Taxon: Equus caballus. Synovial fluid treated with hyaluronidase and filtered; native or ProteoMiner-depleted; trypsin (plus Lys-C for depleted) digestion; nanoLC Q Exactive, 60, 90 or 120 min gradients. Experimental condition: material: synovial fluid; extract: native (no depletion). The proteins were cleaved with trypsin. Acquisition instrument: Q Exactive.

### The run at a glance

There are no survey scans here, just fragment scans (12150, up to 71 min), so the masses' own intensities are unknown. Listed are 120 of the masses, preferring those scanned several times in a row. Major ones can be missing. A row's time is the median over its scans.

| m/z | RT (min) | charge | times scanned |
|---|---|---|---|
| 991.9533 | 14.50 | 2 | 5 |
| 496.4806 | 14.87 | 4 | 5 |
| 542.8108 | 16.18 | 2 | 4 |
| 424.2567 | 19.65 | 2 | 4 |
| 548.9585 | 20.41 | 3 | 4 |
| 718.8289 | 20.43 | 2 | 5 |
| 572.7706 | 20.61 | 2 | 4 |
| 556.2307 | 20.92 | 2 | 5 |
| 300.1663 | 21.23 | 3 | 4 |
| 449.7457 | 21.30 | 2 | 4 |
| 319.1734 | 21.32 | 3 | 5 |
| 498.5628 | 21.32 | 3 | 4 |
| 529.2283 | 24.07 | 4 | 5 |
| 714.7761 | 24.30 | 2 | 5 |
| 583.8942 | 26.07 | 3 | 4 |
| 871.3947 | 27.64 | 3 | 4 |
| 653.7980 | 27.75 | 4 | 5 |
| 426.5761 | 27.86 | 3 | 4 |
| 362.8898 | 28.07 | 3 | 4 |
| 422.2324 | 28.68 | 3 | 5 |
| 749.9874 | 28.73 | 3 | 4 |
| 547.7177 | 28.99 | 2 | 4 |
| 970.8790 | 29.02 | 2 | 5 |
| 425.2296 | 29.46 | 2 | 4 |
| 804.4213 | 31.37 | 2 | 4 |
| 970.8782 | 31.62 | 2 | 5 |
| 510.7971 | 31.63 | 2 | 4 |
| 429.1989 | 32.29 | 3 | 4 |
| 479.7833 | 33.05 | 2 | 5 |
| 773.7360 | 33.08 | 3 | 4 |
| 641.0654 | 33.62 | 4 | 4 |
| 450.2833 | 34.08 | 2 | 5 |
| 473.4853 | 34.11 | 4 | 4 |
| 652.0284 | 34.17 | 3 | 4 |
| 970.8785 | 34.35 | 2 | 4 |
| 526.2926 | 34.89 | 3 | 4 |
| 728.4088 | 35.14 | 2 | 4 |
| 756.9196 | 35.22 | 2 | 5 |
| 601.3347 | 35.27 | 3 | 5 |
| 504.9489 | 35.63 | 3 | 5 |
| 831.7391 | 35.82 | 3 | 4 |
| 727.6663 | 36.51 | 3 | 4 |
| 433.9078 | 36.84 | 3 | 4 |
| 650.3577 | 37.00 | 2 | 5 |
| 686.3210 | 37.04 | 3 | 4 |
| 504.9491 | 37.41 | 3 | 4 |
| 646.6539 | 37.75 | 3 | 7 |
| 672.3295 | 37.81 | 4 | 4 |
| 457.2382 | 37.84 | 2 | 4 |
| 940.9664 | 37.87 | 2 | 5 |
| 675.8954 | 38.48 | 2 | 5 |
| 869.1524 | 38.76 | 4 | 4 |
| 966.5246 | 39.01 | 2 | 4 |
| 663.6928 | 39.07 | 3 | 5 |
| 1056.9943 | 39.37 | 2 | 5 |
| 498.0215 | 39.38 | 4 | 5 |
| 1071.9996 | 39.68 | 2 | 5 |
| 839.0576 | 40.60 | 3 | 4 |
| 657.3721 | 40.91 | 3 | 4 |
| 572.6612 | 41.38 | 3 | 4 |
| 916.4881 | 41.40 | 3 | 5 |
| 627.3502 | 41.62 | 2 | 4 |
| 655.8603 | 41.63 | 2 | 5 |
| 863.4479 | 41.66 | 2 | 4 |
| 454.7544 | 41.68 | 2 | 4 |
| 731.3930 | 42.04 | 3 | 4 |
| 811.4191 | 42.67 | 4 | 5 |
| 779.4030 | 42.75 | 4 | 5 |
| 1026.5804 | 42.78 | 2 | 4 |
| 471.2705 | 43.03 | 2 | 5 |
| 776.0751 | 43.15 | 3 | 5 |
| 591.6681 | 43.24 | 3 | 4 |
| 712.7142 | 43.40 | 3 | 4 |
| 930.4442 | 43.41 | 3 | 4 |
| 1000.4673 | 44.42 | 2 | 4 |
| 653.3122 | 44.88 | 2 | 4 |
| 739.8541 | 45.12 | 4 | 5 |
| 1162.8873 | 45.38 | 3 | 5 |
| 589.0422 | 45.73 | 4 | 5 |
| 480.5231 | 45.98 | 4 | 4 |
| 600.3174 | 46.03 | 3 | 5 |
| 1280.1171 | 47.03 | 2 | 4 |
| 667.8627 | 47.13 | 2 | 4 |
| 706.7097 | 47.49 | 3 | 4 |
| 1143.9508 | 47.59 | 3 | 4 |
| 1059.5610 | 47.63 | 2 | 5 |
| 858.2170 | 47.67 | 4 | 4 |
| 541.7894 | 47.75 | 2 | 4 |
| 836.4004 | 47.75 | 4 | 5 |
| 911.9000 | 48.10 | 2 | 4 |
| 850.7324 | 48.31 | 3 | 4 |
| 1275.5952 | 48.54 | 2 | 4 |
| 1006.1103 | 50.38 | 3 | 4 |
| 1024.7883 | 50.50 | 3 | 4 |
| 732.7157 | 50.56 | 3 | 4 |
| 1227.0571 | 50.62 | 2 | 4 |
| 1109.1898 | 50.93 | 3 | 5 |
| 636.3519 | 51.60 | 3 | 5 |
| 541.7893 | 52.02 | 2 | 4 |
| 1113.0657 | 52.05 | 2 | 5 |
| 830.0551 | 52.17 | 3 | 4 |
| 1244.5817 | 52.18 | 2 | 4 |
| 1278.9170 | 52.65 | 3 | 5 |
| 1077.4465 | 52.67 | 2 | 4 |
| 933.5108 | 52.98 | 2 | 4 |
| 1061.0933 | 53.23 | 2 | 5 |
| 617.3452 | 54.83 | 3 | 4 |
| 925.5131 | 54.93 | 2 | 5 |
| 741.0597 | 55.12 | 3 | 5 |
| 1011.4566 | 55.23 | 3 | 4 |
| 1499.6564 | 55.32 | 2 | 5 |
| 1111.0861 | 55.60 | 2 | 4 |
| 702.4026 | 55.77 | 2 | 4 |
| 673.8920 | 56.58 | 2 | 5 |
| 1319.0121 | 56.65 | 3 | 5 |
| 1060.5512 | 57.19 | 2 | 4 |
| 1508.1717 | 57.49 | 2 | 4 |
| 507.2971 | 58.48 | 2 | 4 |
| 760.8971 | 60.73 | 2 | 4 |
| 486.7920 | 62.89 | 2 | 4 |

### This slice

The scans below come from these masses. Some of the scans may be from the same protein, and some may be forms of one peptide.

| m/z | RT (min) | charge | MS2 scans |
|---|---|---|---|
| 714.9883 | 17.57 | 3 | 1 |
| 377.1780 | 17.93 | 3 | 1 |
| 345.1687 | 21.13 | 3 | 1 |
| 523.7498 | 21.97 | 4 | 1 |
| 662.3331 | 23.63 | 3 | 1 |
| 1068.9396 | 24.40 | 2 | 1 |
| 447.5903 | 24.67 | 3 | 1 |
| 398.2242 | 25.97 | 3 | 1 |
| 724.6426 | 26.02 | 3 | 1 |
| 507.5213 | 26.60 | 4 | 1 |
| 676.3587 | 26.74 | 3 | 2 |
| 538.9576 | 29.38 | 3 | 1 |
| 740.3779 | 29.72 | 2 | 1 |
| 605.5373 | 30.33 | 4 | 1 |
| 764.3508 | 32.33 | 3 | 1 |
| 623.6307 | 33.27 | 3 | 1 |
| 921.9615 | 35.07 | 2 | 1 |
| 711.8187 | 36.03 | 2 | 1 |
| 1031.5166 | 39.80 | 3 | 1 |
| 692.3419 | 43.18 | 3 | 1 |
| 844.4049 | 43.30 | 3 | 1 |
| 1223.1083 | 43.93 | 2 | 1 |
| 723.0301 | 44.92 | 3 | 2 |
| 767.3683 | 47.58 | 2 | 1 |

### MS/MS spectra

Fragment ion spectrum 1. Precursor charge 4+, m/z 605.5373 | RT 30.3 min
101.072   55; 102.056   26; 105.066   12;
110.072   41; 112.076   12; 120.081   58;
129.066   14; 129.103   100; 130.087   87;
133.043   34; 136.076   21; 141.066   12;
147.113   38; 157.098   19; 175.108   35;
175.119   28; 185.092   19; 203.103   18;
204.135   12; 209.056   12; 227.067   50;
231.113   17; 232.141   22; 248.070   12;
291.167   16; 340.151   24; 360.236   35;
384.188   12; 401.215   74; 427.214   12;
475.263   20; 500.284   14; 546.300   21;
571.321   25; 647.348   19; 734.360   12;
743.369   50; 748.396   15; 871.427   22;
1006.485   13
Plausible peptides:
  TTQFSC(cam)NLGEKFEETTADGRK, probable, 90%
Protein: Fatty acid binding protein 5 (FABP5, A0A5F5PY53)
Ion assignments: 101.072 -> immonium Q, 102.056 -> immonium E, 120.081 -> immonium F, 129.103 -> y1-H2O, 130.087 -> y1-NH3, 133.043 -> immonium C(cam), 147.113 -> y1, 175.108 -> a2, 185.092 -> b2-H2O, 203.103 -> b2, 360.236 -> y3, 475.263 -> y4, 546.300 -> y5, 647.348 -> y6, 734.360 -> y13²⁺, 748.396 -> y7, 1006.485 -> y9

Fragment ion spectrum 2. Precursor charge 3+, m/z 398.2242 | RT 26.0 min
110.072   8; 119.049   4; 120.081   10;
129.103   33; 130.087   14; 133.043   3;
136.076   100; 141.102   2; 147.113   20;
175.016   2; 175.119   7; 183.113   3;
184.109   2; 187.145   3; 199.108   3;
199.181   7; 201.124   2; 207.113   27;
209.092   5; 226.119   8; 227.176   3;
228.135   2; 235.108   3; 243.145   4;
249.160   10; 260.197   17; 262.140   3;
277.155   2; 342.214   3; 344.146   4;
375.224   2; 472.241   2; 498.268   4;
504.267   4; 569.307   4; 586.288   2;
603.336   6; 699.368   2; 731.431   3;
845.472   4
Plausible peptides:
  AYINKVEDLK, confident, 99%
Protein: Acyl-CoA-binding protein (DBI, A0A5F5PJZ0)
Ion assignments: 129.103 -> y1-H2O, 130.087 -> y1-NH3, 136.076 -> immonium Y, 147.113 -> y1, 207.113 -> a2, 228.135 -> internal IN, 235.108 -> b2, 243.145 -> internal NK, 249.160 -> internal YI-CO, 260.197 -> y2, 277.155 -> internal YI, 342.214 -> internal NKV, 344.146 -> internal VED, 375.224 -> y3, 472.241 -> internal KVED, 504.267 -> y4, 603.336 -> y5, 731.431 -> y6, 845.472 -> y7

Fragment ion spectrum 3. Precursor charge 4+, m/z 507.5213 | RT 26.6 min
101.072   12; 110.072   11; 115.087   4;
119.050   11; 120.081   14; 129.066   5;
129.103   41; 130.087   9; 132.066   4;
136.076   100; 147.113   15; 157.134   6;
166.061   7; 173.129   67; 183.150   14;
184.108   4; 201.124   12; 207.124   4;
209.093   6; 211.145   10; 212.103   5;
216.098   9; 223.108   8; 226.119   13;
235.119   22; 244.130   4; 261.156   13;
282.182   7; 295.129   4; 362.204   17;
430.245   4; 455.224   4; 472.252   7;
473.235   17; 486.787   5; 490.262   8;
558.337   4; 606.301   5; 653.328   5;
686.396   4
Plausible peptides:
  SLPHENKPLALSSYQTNK, probable, 90%
Protein: Cystatin domain-containing protein (A0A9L0TL07)
Ion assignments: 101.072 -> immonium Q, 110.072 -> immonium H, 129.103 -> y1-H2O, 130.087 -> y1-NH3, 136.076 -> immonium Y, 147.113 -> y1, 173.129 -> a2, 183.150 -> internal LP-CO, 201.124 -> b2, 207.124 -> internal PH-CO, 211.145 -> internal LP, 216.098 -> internal TN, 235.119 -> internal PH, 244.130 -> y2-NH3, 261.156 -> y2, 282.182 -> internal PLA, 362.204 -> y3, 472.252 -> y4-H2O, 473.235 -> y4-NH3, 490.262 -> y4, 606.301 -> internal PHENK, 653.328 -> y5

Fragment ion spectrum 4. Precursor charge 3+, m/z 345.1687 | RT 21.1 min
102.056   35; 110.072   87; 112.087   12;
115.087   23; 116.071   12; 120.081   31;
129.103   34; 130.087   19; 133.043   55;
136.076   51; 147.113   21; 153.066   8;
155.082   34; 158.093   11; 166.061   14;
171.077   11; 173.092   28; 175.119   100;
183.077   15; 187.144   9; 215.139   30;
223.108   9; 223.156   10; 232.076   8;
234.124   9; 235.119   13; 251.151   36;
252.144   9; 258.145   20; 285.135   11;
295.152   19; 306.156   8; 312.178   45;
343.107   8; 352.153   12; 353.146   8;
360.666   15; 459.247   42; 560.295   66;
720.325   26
Plausible peptides:
  LEAC(cam)TFHR, confident, 99%
Protein: Serotransferrin (TF, P27425)
Ion assignments: 102.056 -> immonium E, 110.072 -> immonium H, 112.087 -> immonium R-NH3, 120.081 -> immonium F, 133.043 -> immonium C(cam), 158.093 -> y1-NH3, 175.119 -> y1, 215.139 -> a2, 232.076 -> internal AC(cam), 285.135 -> internal FH, 295.152 -> y2-NH3, 312.178 -> y2, 352.153 -> y5-NH3²⁺, 360.666 -> y5²⁺, 459.247 -> y3, 560.295 -> y4, 720.325 -> y5

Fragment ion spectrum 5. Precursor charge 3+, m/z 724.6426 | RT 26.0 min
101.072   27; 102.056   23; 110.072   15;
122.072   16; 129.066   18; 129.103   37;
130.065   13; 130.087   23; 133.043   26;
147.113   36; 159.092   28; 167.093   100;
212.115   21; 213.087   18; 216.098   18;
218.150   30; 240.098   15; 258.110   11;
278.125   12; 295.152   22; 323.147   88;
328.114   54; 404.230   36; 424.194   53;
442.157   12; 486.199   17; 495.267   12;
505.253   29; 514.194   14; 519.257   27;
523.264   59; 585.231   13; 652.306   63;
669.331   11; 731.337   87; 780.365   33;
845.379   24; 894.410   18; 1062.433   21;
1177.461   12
Plausible peptides:
  (cam)-HQTVEQNTDGC(cam)NPDDWAK, likely, 65%
  H(cam)QTVEQNTDGC(cam)NPDDWAK, unlikely, 10%
Protein: a variant or close relative of Serotransferrin (TF, P27425), if the peptide is right
Ion assignments, assuming the first: 101.072 -> immonium Q, 102.056 -> immonium E, 110.072 -> immonium H, 129.103 -> y1-H2O, 130.087 -> y1-NH3, 133.043 -> immonium C(cam), 147.113 -> y1, 159.092 -> immonium W, 167.093 -> a1, 213.087 -> internal PD, 216.098 -> internal NT, 218.150 -> y2, 240.098 -> internal EQ-H2O, 258.110 -> internal EQ, 295.152 -> a2, 323.147 -> b2, 328.114 -> internal PDD, 404.230 -> y3, 424.194 -> b3, 442.157 -> internal NPDD, 495.267 -> a4, 505.253 -> b4-H2O, 514.194 -> internal PDDW, 519.257 -> y4, 523.264 -> b4, 585.231 -> internal PDDWA, 652.306 -> b5, 731.337 -> y6, 780.365 -> b6, 845.379 -> y7, 894.410 -> b7, 1062.433 -> y9, 1177.461 -> y10

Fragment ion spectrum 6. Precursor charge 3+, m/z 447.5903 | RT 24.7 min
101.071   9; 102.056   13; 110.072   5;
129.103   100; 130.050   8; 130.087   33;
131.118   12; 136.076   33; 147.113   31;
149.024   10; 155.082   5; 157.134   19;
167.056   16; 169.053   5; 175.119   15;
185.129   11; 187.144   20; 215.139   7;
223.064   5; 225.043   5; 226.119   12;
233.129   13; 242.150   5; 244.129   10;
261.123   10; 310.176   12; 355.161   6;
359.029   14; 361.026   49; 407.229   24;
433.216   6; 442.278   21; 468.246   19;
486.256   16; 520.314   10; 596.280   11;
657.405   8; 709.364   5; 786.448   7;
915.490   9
Plausible peptides:
  LQALEESKPGLR, probable, 90%
Protein: Ribonuclease inhibitor (RNH1, A0A3Q2GW51)
Ion assignments: 101.071 -> immonium Q, 102.056 -> immonium E, 175.119 -> y1, 242.150 -> b2, 442.278 -> y4, 657.405 -> y6, 786.448 -> y7, 915.490 -> y8

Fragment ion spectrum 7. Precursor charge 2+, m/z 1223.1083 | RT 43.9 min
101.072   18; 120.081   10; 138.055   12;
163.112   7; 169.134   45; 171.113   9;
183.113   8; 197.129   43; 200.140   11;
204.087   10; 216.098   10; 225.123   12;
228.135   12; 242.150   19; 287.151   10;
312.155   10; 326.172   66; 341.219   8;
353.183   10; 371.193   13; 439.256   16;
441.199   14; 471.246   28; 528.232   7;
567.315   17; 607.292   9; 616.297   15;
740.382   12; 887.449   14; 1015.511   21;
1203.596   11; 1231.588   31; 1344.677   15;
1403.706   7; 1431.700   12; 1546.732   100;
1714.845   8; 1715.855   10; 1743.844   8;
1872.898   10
Plausible peptides:
  (cam)-AWRPTAFQSELSDPVELQVAGS, possible, 40%
Protein: Alpha-1-B glycoprotein (A1BG, F6VJR6), if the peptide is right
Ion assignments: 101.072 -> a1, 120.081 -> immonium F, 216.098 -> y3-H2O, 228.135 -> internal VAG, 287.151 -> a2, 312.155 -> internal DPV, 326.172 -> internal PVE, 341.219 -> internal LQV, 353.183 -> internal ELQ-H2O, 371.193 -> internal ELQ, 439.256 -> internal PVEL, 441.199 -> internal DPVE, 471.246 -> b3, 567.315 -> internal PVELQ, 740.382 -> b6, 887.449 -> b7, 1015.511 -> b8, 1203.596 -> a10, 1231.588 -> b10, 1344.677 -> b11, 1403.706 -> a12, 1431.700 -> b12, 1546.732 -> b13

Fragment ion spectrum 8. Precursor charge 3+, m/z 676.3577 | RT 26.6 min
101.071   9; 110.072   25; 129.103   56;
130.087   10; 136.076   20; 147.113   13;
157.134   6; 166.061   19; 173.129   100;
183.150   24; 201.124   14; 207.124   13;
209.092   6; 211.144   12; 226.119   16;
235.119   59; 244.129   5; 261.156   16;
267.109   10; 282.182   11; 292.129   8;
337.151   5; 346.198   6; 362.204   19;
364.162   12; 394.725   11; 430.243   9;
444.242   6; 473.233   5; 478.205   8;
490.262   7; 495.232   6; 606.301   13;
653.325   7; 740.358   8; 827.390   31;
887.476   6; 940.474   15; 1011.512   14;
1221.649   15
Same neutral mass as scan 3, in a different charge state and at about the same time. Shared peaks include that scan's b2, y1, y2, y3, y4 and y5.
Plausible peptides:
  SLPHENKPLALSSYQTNK, confident, 99%
Protein: Cystatin domain-containing protein (A0A9L0TL07)
Ion assignments: 101.071 -> immonium Q, 110.072 -> immonium H, 129.103 -> y1-H2O, 130.087 -> y1-NH3, 136.076 -> immonium Y, 147.113 -> y1, 173.129 -> a2, 183.150 -> internal LP-CO, 201.124 -> b2, 207.124 -> internal PH-CO, 211.144 -> internal LP, 235.119 -> internal PH, 244.129 -> y2-NH3, 261.156 -> y2, 267.109 -> internal HE, 282.182 -> internal PLA, 292.129 -> internal YQ, 362.204 -> y3, 364.162 -> internal PHE, 473.233 -> y4-NH3, 478.205 -> internal PHEN, 490.262 -> y4, 606.301 -> internal PHENK, 653.325 -> y5, 740.358 -> y6, 827.390 -> y7, 940.474 -> y8, 1011.512 -> y9, 1221.649 -> y11

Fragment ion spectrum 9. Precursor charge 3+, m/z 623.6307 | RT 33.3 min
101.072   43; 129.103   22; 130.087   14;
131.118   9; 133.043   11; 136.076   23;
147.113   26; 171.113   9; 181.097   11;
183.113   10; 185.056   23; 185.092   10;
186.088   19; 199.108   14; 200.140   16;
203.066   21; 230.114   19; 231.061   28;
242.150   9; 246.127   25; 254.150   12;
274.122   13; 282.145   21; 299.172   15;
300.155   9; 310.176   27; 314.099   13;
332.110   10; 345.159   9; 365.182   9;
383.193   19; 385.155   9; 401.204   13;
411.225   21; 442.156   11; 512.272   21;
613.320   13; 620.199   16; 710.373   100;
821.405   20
Plausible peptides:
  DDTQC(cam)LANLQPTTTYK, confident, 99%
Protein: Serotransferrin (TF, P27425)
Ion assignments: 101.072 -> immonium Q, 129.103 -> y1-H2O, 130.087 -> y1-NH3, 133.043 -> immonium C(cam), 136.076 -> immonium Y, 147.113 -> y1, 171.113 -> internal PT-CO, 181.097 -> internal PT-H2O, 186.088 -> internal AN, 199.108 -> internal PT, 203.066 -> a2, 230.114 -> internal TQ, 231.061 -> b2, 242.150 -> internal LQ, 246.127 -> internal C(cam)L-CO, 274.122 -> internal C(cam)L, 282.145 -> internal PTT-H2O, 299.172 -> internal LAN, 300.155 -> internal PTT, 310.176 -> y2, 314.099 -> b3-H2O, 332.110 -> b3, 345.159 -> internal C(cam)LA, 401.204 -> internal PTTT, 411.225 -> y3, 442.156 -> b4-H2O, 512.272 -> y4, 613.320 -> y5, 620.199 -> b5, 710.373 -> y6, 821.405 -> y7-NH3

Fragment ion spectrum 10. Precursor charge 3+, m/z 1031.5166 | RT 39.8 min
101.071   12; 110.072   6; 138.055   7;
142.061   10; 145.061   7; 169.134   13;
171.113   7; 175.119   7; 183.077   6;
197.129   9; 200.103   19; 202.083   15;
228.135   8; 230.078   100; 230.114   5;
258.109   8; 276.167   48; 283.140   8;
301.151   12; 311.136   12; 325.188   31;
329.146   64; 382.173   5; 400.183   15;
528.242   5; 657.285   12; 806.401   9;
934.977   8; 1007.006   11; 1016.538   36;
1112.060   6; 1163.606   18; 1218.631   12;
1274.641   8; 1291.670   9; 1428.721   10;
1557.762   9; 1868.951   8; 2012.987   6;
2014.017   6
Plausible peptides:
  (cam)-DGVAQEPVQVGSPTIEHQFPLGAVTSDTR, likely, 65%
  D(cam)GVAQEPVQVGSPTIEHQFPLGAVTSDTR, unlikely, 5%
Protein: Alpha-1-B glycoprotein (A1BG, F6VJR6), if the peptide is right
Ion assignments, assuming the first: 101.071 -> immonium Q, 110.072 -> immonium H, 145.061 -> a1, 169.134 -> internal PV-CO, 171.113 -> internal VA, 175.119 -> y1, 197.129 -> internal PV, 200.103 -> internal AQ, 202.083 -> a2, 228.135 -> internal VQ, 230.078 -> b2, 230.114 -> internal QE-CO, 258.109 -> internal QE, 276.167 -> y2, 301.151 -> a3, 311.136 -> b3-H2O, 325.188 -> internal PVQ, 329.146 -> b3, 382.173 -> b4-H2O, 400.183 -> b4, 528.242 -> b5, 657.285 -> b6, 806.401 -> y8, 934.977 -> y17²⁺, 1007.006 -> y19²⁺, 1016.538 -> y10, 1112.060 -> y21-NH3²⁺, 1163.606 -> y11, 1218.631 -> y23²⁺, 1274.641 -> y12-NH3, 1291.670 -> y12, 1428.721 -> y13, 1557.762 -> y14, 1868.951 -> y17

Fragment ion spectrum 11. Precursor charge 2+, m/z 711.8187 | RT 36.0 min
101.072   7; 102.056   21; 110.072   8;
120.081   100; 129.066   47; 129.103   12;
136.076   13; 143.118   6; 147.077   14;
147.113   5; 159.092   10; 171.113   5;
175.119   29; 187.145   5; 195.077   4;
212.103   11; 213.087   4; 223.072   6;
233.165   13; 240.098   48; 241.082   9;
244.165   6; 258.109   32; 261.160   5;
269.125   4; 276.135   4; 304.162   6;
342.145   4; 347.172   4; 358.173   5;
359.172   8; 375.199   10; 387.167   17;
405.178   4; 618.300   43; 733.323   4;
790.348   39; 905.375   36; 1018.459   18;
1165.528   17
Plausible peptides:
  EQFLDGDGWAER, confident, 99%
Protein: Calreticulin (A0A9L0RBQ7)
Ion assignments: 101.072 -> immonium Q, 102.056 -> a1, 120.081 -> immonium F, 159.092 -> immonium W, 175.119 -> y1, 233.165 -> internal FL-CO, 240.098 -> b2-H2O, 241.082 -> b2-NH3, 258.109 -> b2, 261.160 -> internal FL, 276.135 -> internal QF, 304.162 -> y2, 358.173 -> y3-NH3, 375.199 -> y3, 387.167 -> b3-H2O, 405.178 -> b3, 618.300 -> y5, 733.323 -> y6, 790.348 -> y7, 905.375 -> y8, 1018.459 -> y9, 1165.528 -> y10

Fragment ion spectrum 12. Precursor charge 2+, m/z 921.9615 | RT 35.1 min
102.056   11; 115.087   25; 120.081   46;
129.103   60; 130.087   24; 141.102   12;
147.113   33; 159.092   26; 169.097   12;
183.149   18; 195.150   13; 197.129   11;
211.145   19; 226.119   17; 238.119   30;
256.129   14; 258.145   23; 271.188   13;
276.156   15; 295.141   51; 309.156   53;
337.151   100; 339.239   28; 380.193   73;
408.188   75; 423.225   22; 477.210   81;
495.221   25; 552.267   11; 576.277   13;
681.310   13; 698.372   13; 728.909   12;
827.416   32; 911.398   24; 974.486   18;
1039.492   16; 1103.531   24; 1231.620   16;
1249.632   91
Plausible peptides:
  (pyro)-QAGPASVPLKTEEEFEK, confident, 99%
Protein: Protein disulfide-isomerase (PDIA3, A0A9L0SBW6)
Ion assignments: 102.056 -> immonium E, 120.081 -> immonium F, 129.103 -> y1-H2O, 130.087 -> y1-NH3, 141.102 -> internal PA-CO, 147.113 -> y1, 169.097 -> internal PA, 183.149 -> internal PL-CO, 197.129 -> internal VP, 211.145 -> internal PL, 226.119 -> internal AGP, 238.119 -> internal PAS-H2O, 256.129 -> internal PAS, 258.145 -> y2-H2O, 276.156 -> y2, 309.156 -> a4, 337.151 -> b4, 339.239 -> internal PLK, 380.193 -> a5, 408.188 -> b5, 423.225 -> y3, 477.210 -> b6-H2O, 495.221 -> b6, 552.267 -> y4, 576.277 -> b7-H2O, 681.310 -> y5, 698.372 -> internal PLKTEE, 911.398 -> y7, 1039.492 -> y8, 1231.620 -> y10-H2O, 1249.632 -> y10

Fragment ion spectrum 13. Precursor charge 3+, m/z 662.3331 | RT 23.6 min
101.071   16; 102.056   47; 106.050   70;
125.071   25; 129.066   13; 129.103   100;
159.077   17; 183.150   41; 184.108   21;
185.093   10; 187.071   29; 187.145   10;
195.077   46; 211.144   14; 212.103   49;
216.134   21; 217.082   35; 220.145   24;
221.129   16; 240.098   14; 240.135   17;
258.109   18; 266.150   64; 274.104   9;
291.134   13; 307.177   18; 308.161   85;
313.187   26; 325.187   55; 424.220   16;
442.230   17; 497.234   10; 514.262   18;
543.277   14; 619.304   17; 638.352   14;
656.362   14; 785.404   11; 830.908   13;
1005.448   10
Plausible peptides:
  NPLPSKETIEQEKQAGES, probable, 85%
Protein: Thymosin beta-4 (TMSB4, P62327)
Ion assignments: 101.071 -> immonium Q, 102.056 -> immonium E, 106.050 -> y1, 184.108 -> a2, 195.077 -> b2-NH3, 212.103 -> b2, 217.082 -> y2-H2O, 240.098 -> internal AGE-H2O, 258.109 -> internal AGE, 274.104 -> y3-H2O, 307.177 -> b3-H2O, 308.161 -> b3-NH3, 313.187 -> internal PSK, 325.187 -> b3, 442.230 -> internal PSKE, 514.262 -> internal QEKQ, 543.277 -> internal PSKET, 619.304 -> y6, 656.362 -> internal PSKETI, 830.908 -> y15²⁺, 1005.448 -> y9

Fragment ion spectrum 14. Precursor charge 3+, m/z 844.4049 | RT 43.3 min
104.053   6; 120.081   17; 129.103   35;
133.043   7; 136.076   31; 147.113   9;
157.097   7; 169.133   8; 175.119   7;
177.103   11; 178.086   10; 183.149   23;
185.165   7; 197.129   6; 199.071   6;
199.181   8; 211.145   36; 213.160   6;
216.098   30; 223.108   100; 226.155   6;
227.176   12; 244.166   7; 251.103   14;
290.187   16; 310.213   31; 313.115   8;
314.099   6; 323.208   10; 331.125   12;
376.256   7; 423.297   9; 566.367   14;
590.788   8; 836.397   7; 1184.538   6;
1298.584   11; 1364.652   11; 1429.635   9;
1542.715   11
Plausible peptides:
  SYNTDVPLVLMNSFNTDEDTKK, probable, 90%
Protein: UTP--glucose-1-phosphate uridylyltransferase (UGP2, A0A9L0SRU3)
Ion assignments: 104.053 -> immonium M, 120.081 -> immonium F, 129.103 -> y1-H2O, 136.076 -> immonium Y, 147.113 -> y1, 223.108 -> a2, 251.103 -> b2, 310.213 -> internal VPL, 313.115 -> internal NTD-H2O, 331.125 -> internal NTD, 376.256 -> y3, 423.297 -> internal PLVL, 836.397 -> y7, 1184.538 -> y10, 1298.584 -> y11, 1429.635 -> y12, 1542.715 -> y13

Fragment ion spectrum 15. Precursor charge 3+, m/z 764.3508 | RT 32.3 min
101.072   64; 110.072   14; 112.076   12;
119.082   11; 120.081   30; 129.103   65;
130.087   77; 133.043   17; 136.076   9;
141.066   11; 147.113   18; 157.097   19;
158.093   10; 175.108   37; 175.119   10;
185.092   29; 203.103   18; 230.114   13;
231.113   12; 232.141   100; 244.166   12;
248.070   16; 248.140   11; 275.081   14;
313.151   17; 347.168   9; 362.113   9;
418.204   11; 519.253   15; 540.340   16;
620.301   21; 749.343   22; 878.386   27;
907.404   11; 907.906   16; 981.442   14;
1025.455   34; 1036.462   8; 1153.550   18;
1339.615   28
Against scan 1, the neutral mass is about 128.09 Da lighter. Recurring here: that scan's b2. Shifted by that mass: that scan's y3 to 232.141 (y2 here), y4 to 347.168 (y3 here), y5 to 418.204 (y4 here), y6 to 519.253 (y5 here), y7 to 620.301 (y6 here).
Plausible peptides:
  TTQFSC(cam)NLGEKFEETTADGR, confident, 99%
Protein: Fatty acid binding protein 5 (FABP5, A0A5F5PY53)
Ion assignments: 101.072 -> immonium Q, 120.081 -> immonium F, 133.043 -> immonium C(cam), 158.093 -> y1-NH3, 175.108 -> a2, 175.119 -> y1, 185.092 -> b2-H2O, 203.103 -> b2, 230.114 -> internal TQ, 232.141 -> y2, 248.070 -> internal SC(cam), 275.081 -> internal C(cam)N, 313.151 -> b3-H2O, 347.168 -> y3, 362.113 -> internal SC(cam)N, 418.204 -> y4, 519.253 -> y5, 620.301 -> y6, 749.343 -> y7, 878.386 -> y8, 907.404 -> y16²⁺, 907.906 -> y16²⁺ isotope, 1025.455 -> y9, 1036.462 -> y18-NH3²⁺, 1153.550 -> y10, 1339.615 -> y12

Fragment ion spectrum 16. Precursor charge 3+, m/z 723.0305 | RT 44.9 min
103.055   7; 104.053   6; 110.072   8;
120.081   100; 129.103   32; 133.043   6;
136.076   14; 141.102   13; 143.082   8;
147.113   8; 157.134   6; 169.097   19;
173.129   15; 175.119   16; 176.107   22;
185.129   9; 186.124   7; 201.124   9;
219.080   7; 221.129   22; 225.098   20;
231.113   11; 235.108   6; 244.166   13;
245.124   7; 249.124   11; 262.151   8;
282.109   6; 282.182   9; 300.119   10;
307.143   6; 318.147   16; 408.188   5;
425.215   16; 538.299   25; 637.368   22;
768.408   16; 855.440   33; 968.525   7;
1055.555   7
Plausible peptides:
  FTSLGKDDFTSLSMVLYSR, confident, 99%
Protein: Vitamin D-binding protein (GC, F6T0P6)
Ion assignments: 104.053 -> immonium M, 120.081 -> immonium F, 136.076 -> immonium Y, 173.129 -> internal SL-CO, 175.119 -> y1, 186.124 -> internal GK, 201.124 -> internal SL, 219.080 -> internal SM, 221.129 -> a2, 231.113 -> b2-H2O, 245.124 -> y2-NH3, 249.124 -> b2, 262.151 -> y2, 318.147 -> b3-H2O, 408.188 -> y3-NH3, 425.215 -> y3, 538.299 -> y4, 637.368 -> y5, 768.408 -> y6, 855.440 -> y7, 968.525 -> y8, 1055.555 -> y9

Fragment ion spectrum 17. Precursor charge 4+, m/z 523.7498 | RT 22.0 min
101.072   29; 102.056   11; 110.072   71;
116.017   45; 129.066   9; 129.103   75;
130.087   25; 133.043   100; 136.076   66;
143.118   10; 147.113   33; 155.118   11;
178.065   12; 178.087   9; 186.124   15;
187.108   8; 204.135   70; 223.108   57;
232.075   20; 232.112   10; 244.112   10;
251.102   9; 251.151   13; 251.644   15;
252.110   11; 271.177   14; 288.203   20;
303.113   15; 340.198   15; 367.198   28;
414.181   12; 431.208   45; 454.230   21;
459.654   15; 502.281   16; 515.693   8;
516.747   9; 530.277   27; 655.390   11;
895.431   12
Plausible peptides:
  KAAC(cam)VC(cam)QELHNQQASYGK, confident, 99%
Protein: Serotransferrin (TF, P27425)
Ion assignments: 101.072 -> immonium Q, 102.056 -> immonium E, 110.072 -> immonium H, 129.103 -> y1-H2O, 130.087 -> y1-NH3, 133.043 -> immonium C(cam), 136.076 -> immonium Y, 147.113 -> y1, 186.124 -> y2-H2O, 187.108 -> y2-NH3, 204.135 -> y2, 223.108 -> internal SY-CO, 232.075 -> internal AC(cam), 251.102 -> internal SY, 251.151 -> internal LH, 252.110 -> internal HN, 271.177 -> b3, 303.113 -> internal AAC(cam), 367.198 -> y3, 414.181 -> b4-NH3, 431.208 -> b4, 454.230 -> y4, 502.281 -> a5, 516.747 -> y9²⁺, 530.277 -> b5, 895.431 -> y8

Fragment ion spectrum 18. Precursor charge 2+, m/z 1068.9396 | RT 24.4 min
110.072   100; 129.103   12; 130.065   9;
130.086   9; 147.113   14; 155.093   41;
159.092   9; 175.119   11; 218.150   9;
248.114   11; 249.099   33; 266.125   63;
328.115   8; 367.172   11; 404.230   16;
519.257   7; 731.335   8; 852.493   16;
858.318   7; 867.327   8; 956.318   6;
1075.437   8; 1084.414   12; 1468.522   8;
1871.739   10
Plausible peptides:
  HQTVEQNTDGC(cam)NPDDWAK with a sodium ion in place of a proton (+21.982 Da); the site is not settled, possible, 40%
Protein: a variant or close relative of Serotransferrin (TF, P27425), if the peptide is right
Ion assignments: 110.072 -> immonium H, 129.103 -> y1-H2O, 130.086 -> y1-NH3, 147.113 -> y1, 159.092 -> immonium W, 218.150 -> y2, 248.114 -> b2-H2O, 249.099 -> b2-NH3, 266.125 -> b2, 328.115 -> internal PDD, 367.172 -> b3, 404.230 -> y3, 519.257 -> y4, 731.335 -> y6, 858.318 -> b15-H2O²⁺, 867.327 -> b15²⁺, 1075.437 -> b9, 1871.739 -> y16

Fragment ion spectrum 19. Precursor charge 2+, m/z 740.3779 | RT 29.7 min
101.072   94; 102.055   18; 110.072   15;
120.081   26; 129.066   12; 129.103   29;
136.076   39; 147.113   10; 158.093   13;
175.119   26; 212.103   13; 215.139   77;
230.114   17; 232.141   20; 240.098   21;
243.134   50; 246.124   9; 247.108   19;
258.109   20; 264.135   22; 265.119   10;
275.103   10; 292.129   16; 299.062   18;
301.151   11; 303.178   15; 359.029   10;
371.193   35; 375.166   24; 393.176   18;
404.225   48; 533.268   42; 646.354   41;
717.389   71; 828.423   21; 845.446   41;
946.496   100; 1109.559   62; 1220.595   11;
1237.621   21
Plausible peptides:
  LEQYTQAIETAGR, confident, 99%
Protein: Lymphocyte specific protein 1 (LSP1, A0A9L0SA76)
Ion assignments: 101.072 -> immonium Q, 102.055 -> immonium E, 129.066 -> internal AG, 136.076 -> immonium Y, 158.093 -> y1-NH3, 175.119 -> y1, 212.103 -> internal TQ-H2O, 215.139 -> a2, 230.114 -> internal TQ, 232.141 -> y2, 240.098 -> internal EQ-H2O, 243.134 -> b2, 247.108 -> internal YT-H2O, 258.109 -> internal EQ, 264.135 -> internal QY-CO, 265.119 -> internal YT, 292.129 -> internal QY, 301.151 -> internal TQA, 303.178 -> y3, 371.193 -> b3, 375.166 -> internal QYT-H2O, 393.176 -> internal QYT, 404.225 -> y4, 533.268 -> y5, 646.354 -> y6, 717.389 -> y7, 828.423 -> y8-NH3, 845.446 -> y8, 946.496 -> y9, 1109.559 -> y10, 1220.595 -> y11-NH3, 1237.621 -> y11

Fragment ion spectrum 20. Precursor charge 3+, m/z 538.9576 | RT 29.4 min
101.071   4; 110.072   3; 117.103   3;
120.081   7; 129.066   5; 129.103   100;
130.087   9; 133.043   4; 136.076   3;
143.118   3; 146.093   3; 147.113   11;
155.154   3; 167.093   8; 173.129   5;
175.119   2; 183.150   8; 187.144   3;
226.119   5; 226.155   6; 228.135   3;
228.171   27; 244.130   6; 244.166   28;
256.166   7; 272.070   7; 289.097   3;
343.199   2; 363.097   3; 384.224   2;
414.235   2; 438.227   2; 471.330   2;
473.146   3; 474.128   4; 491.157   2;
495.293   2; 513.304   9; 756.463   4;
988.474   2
Plausible peptides:
  (cam)-VVQC(cam)SDLGLDKVPK, possible, 40%
Protein: Decorin (DCN, O46542), if the peptide is right
Ion assignments: 101.071 -> immonium Q, 129.103 -> a1, 130.087 -> y1-NH3, 133.043 -> immonium C(cam), 147.113 -> y1, 226.155 -> y2-H2O, 228.135 -> internal VQ, 228.171 -> a2, 244.130 -> internal DK, 244.166 -> y2, 256.166 -> b2, 289.097 -> internal QC(cam), 343.199 -> internal DKV, 363.097 -> internal C(cam)SD, 384.224 -> b3, 414.235 -> internal GLDK, 471.330 -> y4, 491.157 -> internal QC(cam)SD, 756.463 -> y7

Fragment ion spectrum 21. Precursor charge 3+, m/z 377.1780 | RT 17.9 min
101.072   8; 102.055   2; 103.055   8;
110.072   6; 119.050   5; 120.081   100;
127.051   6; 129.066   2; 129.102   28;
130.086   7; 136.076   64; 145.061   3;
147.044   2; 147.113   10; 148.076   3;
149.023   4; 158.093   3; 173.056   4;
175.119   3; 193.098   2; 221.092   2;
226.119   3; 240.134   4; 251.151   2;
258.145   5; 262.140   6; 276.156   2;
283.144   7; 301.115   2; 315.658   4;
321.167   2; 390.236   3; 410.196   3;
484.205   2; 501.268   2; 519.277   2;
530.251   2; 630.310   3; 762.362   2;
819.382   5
Plausible peptides:
  FYGDQEKDK, confident, 99%
Protein: Calreticulin (A0A9L0RBQ7)
Ion assignments: 101.072 -> immonium Q, 102.055 -> immonium E, 120.081 -> immonium F, 129.102 -> y1-H2O, 130.086 -> y1-NH3, 136.076 -> immonium Y, 145.061 -> internal GD-CO, 147.113 -> y1, 173.056 -> internal GD, 193.098 -> internal YG-CO, 221.092 -> internal YG, 240.134 -> internal EK-H2O, 258.145 -> internal EK, 262.140 -> y2, 283.144 -> a2, 301.115 -> internal GDQ, 315.658 -> y5-NH3²⁺, 390.236 -> y3, 410.196 -> y7²⁺, 501.268 -> y4-H2O, 519.277 -> y4, 630.310 -> y5-NH3, 762.362 -> y6, 819.382 -> y7

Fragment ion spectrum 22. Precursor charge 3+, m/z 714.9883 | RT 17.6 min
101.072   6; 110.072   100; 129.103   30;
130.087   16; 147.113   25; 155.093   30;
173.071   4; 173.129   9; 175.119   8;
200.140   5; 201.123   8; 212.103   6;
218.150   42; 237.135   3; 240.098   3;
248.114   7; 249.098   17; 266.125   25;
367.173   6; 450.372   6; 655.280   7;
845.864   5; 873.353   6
Plausible peptides: no peptide assigned

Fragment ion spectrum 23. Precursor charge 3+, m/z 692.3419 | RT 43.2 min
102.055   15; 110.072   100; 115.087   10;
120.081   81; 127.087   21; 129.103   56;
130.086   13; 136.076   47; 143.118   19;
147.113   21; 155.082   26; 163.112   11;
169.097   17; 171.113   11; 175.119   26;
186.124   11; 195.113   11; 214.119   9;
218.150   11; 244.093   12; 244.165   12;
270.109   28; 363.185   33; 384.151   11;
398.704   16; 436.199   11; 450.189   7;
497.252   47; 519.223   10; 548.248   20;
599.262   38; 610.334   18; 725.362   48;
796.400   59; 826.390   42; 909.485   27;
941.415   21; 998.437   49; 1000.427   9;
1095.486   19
Plausible peptides:
  (+26)-VSFHLDALAPGDGGLYTC(cam)R, probable, 85%
Protein: Alpha-1-B glycoprotein (A1BG, F6VJR6)
Ion assignments: 110.072 -> immonium H, 120.081 -> immonium F, 127.087 -> internal PG-CO, 136.076 -> immonium Y, 143.118 -> internal GL-CO, 155.082 -> internal PG, 169.097 -> internal AP, 171.113 -> internal GL, 175.119 -> y1, 195.113 -> b2-H2O, 270.109 -> internal PGD, 363.185 -> b6²⁺, 384.151 -> internal PGDGG, 398.704 -> b7²⁺, 436.199 -> y3, 497.252 -> b4, 548.248 -> y10²⁺, 599.262 -> y4, 610.334 -> b5, 725.362 -> b6, 796.400 -> b7, 826.390 -> y7, 909.485 -> b8, 941.415 -> y8, 998.437 -> y9, 1095.486 -> y10

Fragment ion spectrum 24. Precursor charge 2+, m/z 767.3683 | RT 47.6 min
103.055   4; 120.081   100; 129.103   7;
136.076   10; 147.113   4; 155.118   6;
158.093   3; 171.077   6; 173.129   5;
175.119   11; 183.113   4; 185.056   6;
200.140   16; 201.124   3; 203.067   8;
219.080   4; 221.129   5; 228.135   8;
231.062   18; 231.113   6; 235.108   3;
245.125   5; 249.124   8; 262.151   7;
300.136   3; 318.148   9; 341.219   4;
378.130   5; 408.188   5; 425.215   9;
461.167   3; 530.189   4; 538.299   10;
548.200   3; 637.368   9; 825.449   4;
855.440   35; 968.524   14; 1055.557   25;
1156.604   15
Relative to scan 16, the neutral mass is about 633.35 Da lighter. The peaks in common include scan 16's y1, y2, y3, y4, y5, y7, y8 and y9.
Plausible peptides:
  DDFTSLSMVLYSR, confident, 99%
Protein: Vitamin D-binding protein (GC, F6T0P6)
Ion assignments: 120.081 -> immonium F, 136.076 -> immonium Y, 158.093 -> y1-NH3, 173.129 -> internal SL-CO, 175.119 -> y1, 183.113 -> internal SL-H2O, 201.124 -> internal SL, 203.067 -> a2, 219.080 -> internal SM, 221.129 -> internal FT-CO, 231.062 -> b2, 231.113 -> internal FT-H2O, 245.125 -> y2-NH3, 249.124 -> internal FT, 262.151 -> y2, 300.136 -> internal SMV-H2O, 318.148 -> internal SMV, 378.130 -> b3, 408.188 -> y3-NH3, 425.215 -> y3, 461.167 -> b4-H2O, 538.299 -> y4, 548.200 -> b5-H2O, 637.368 -> y5, 855.440 -> y7, 968.524 -> y8, 1055.557 -> y9, 1156.604 -> y10

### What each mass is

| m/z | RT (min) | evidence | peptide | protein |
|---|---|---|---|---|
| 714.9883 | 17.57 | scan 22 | unknown | - |
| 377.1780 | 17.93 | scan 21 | FYGDQEKDK | Calreticulin (A0A9L0RBQ7) |
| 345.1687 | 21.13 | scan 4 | LEAC(cam)TFHR | TF |
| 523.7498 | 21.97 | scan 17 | KAAC(cam)VC(cam)QELHNQQASYGK | TF |
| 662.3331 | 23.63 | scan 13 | NPLPSKETIEQEKQAGES | TMSB4 |
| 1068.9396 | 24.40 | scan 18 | HQTVEQNTDGC(cam)NPDDWAK plus a sodium ion in place of a proton (+21.982 Da), site not determined (only a guess) | a variant or close relative of TF, if the peptide is right |
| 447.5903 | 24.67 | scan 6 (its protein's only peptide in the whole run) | LQALEESKPGLR | RNH1 (rests on one peptide) |
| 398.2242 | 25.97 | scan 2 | AYINKVEDLK | DBI |
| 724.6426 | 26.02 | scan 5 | (cam)-HQTVEQNTDGC(cam)NPDDWAK (uncertain) | a variant or close relative of TF, if the peptide is right |
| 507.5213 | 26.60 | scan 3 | SLPHENKPLALSSYQTNK | Cystatin domain-containing protein (A0A9L0TL07) |
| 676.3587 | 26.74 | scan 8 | SLPHENKPLALSSYQTNK | Cystatin domain-containing protein (A0A9L0TL07) |
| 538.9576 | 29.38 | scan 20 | (cam)-VVQC(cam)SDLGLDKVPK (only a guess) | DCN, if the peptide is right |
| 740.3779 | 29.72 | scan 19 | LEQYTQAIETAGR | LSP1 |
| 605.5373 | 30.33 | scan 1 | TTQFSC(cam)NLGEKFEETTADGRK | FABP5 |
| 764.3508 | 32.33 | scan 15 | TTQFSC(cam)NLGEKFEETTADGR | FABP5 |
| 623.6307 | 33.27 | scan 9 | DDTQC(cam)LANLQPTTTYK | TF |
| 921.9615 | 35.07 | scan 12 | (pyro)-QAGPASVPLKTEEEFEK | PDIA3 |
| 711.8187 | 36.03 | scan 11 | EQFLDGDGWAER | Calreticulin (A0A9L0RBQ7) |
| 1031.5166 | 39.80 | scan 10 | (cam)-DGVAQEPVQVGSPTIEHQFPLGAVTSDTR (uncertain) | A1BG, if the peptide is right |
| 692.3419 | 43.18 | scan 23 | (+26)-VSFHLDALAPGDGGLYTC(cam)R | A1BG |
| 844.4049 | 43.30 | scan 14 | SYNTDVPLVLMNSFNTDEDTKK | UGP2 |
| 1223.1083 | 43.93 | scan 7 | (cam)-AWRPTAFQSELSDPVELQVAGS (only a guess) | A1BG, if the peptide is right |
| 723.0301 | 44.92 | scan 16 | FTSLGKDDFTSLSMVLYSR | Vitamin D-binding protein (F6T0P6) |
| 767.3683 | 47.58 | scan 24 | DDFTSLSMVLYSR | Vitamin D-binding protein (F6T0P6) |

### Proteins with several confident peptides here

- Scans 1 and 15: 2 peptides of Fatty acid binding protein 5 (FABP5, A0A5F5PY53). These scans cover residues 62-82 of its 135 residues.
- Scans 4, 9 and 17: 3 peptides of Serotransferrin (TF, P27425). These scans cover residues 620-637, 660-675 and 698-705 of its 706 residues. Scans 5 and 18 may belong here too.
- Scans 11 and 21: 2 peptides of Calreticulin (A0A9L0RBQ7). These scans cover residues 25-36 and 56-64 of its 412 residues.
- Scans 16 and 24: 2 peptides of Vitamin D-binding protein (GC, F6T0P6). These scans cover residues 46-64 of its 488 residues.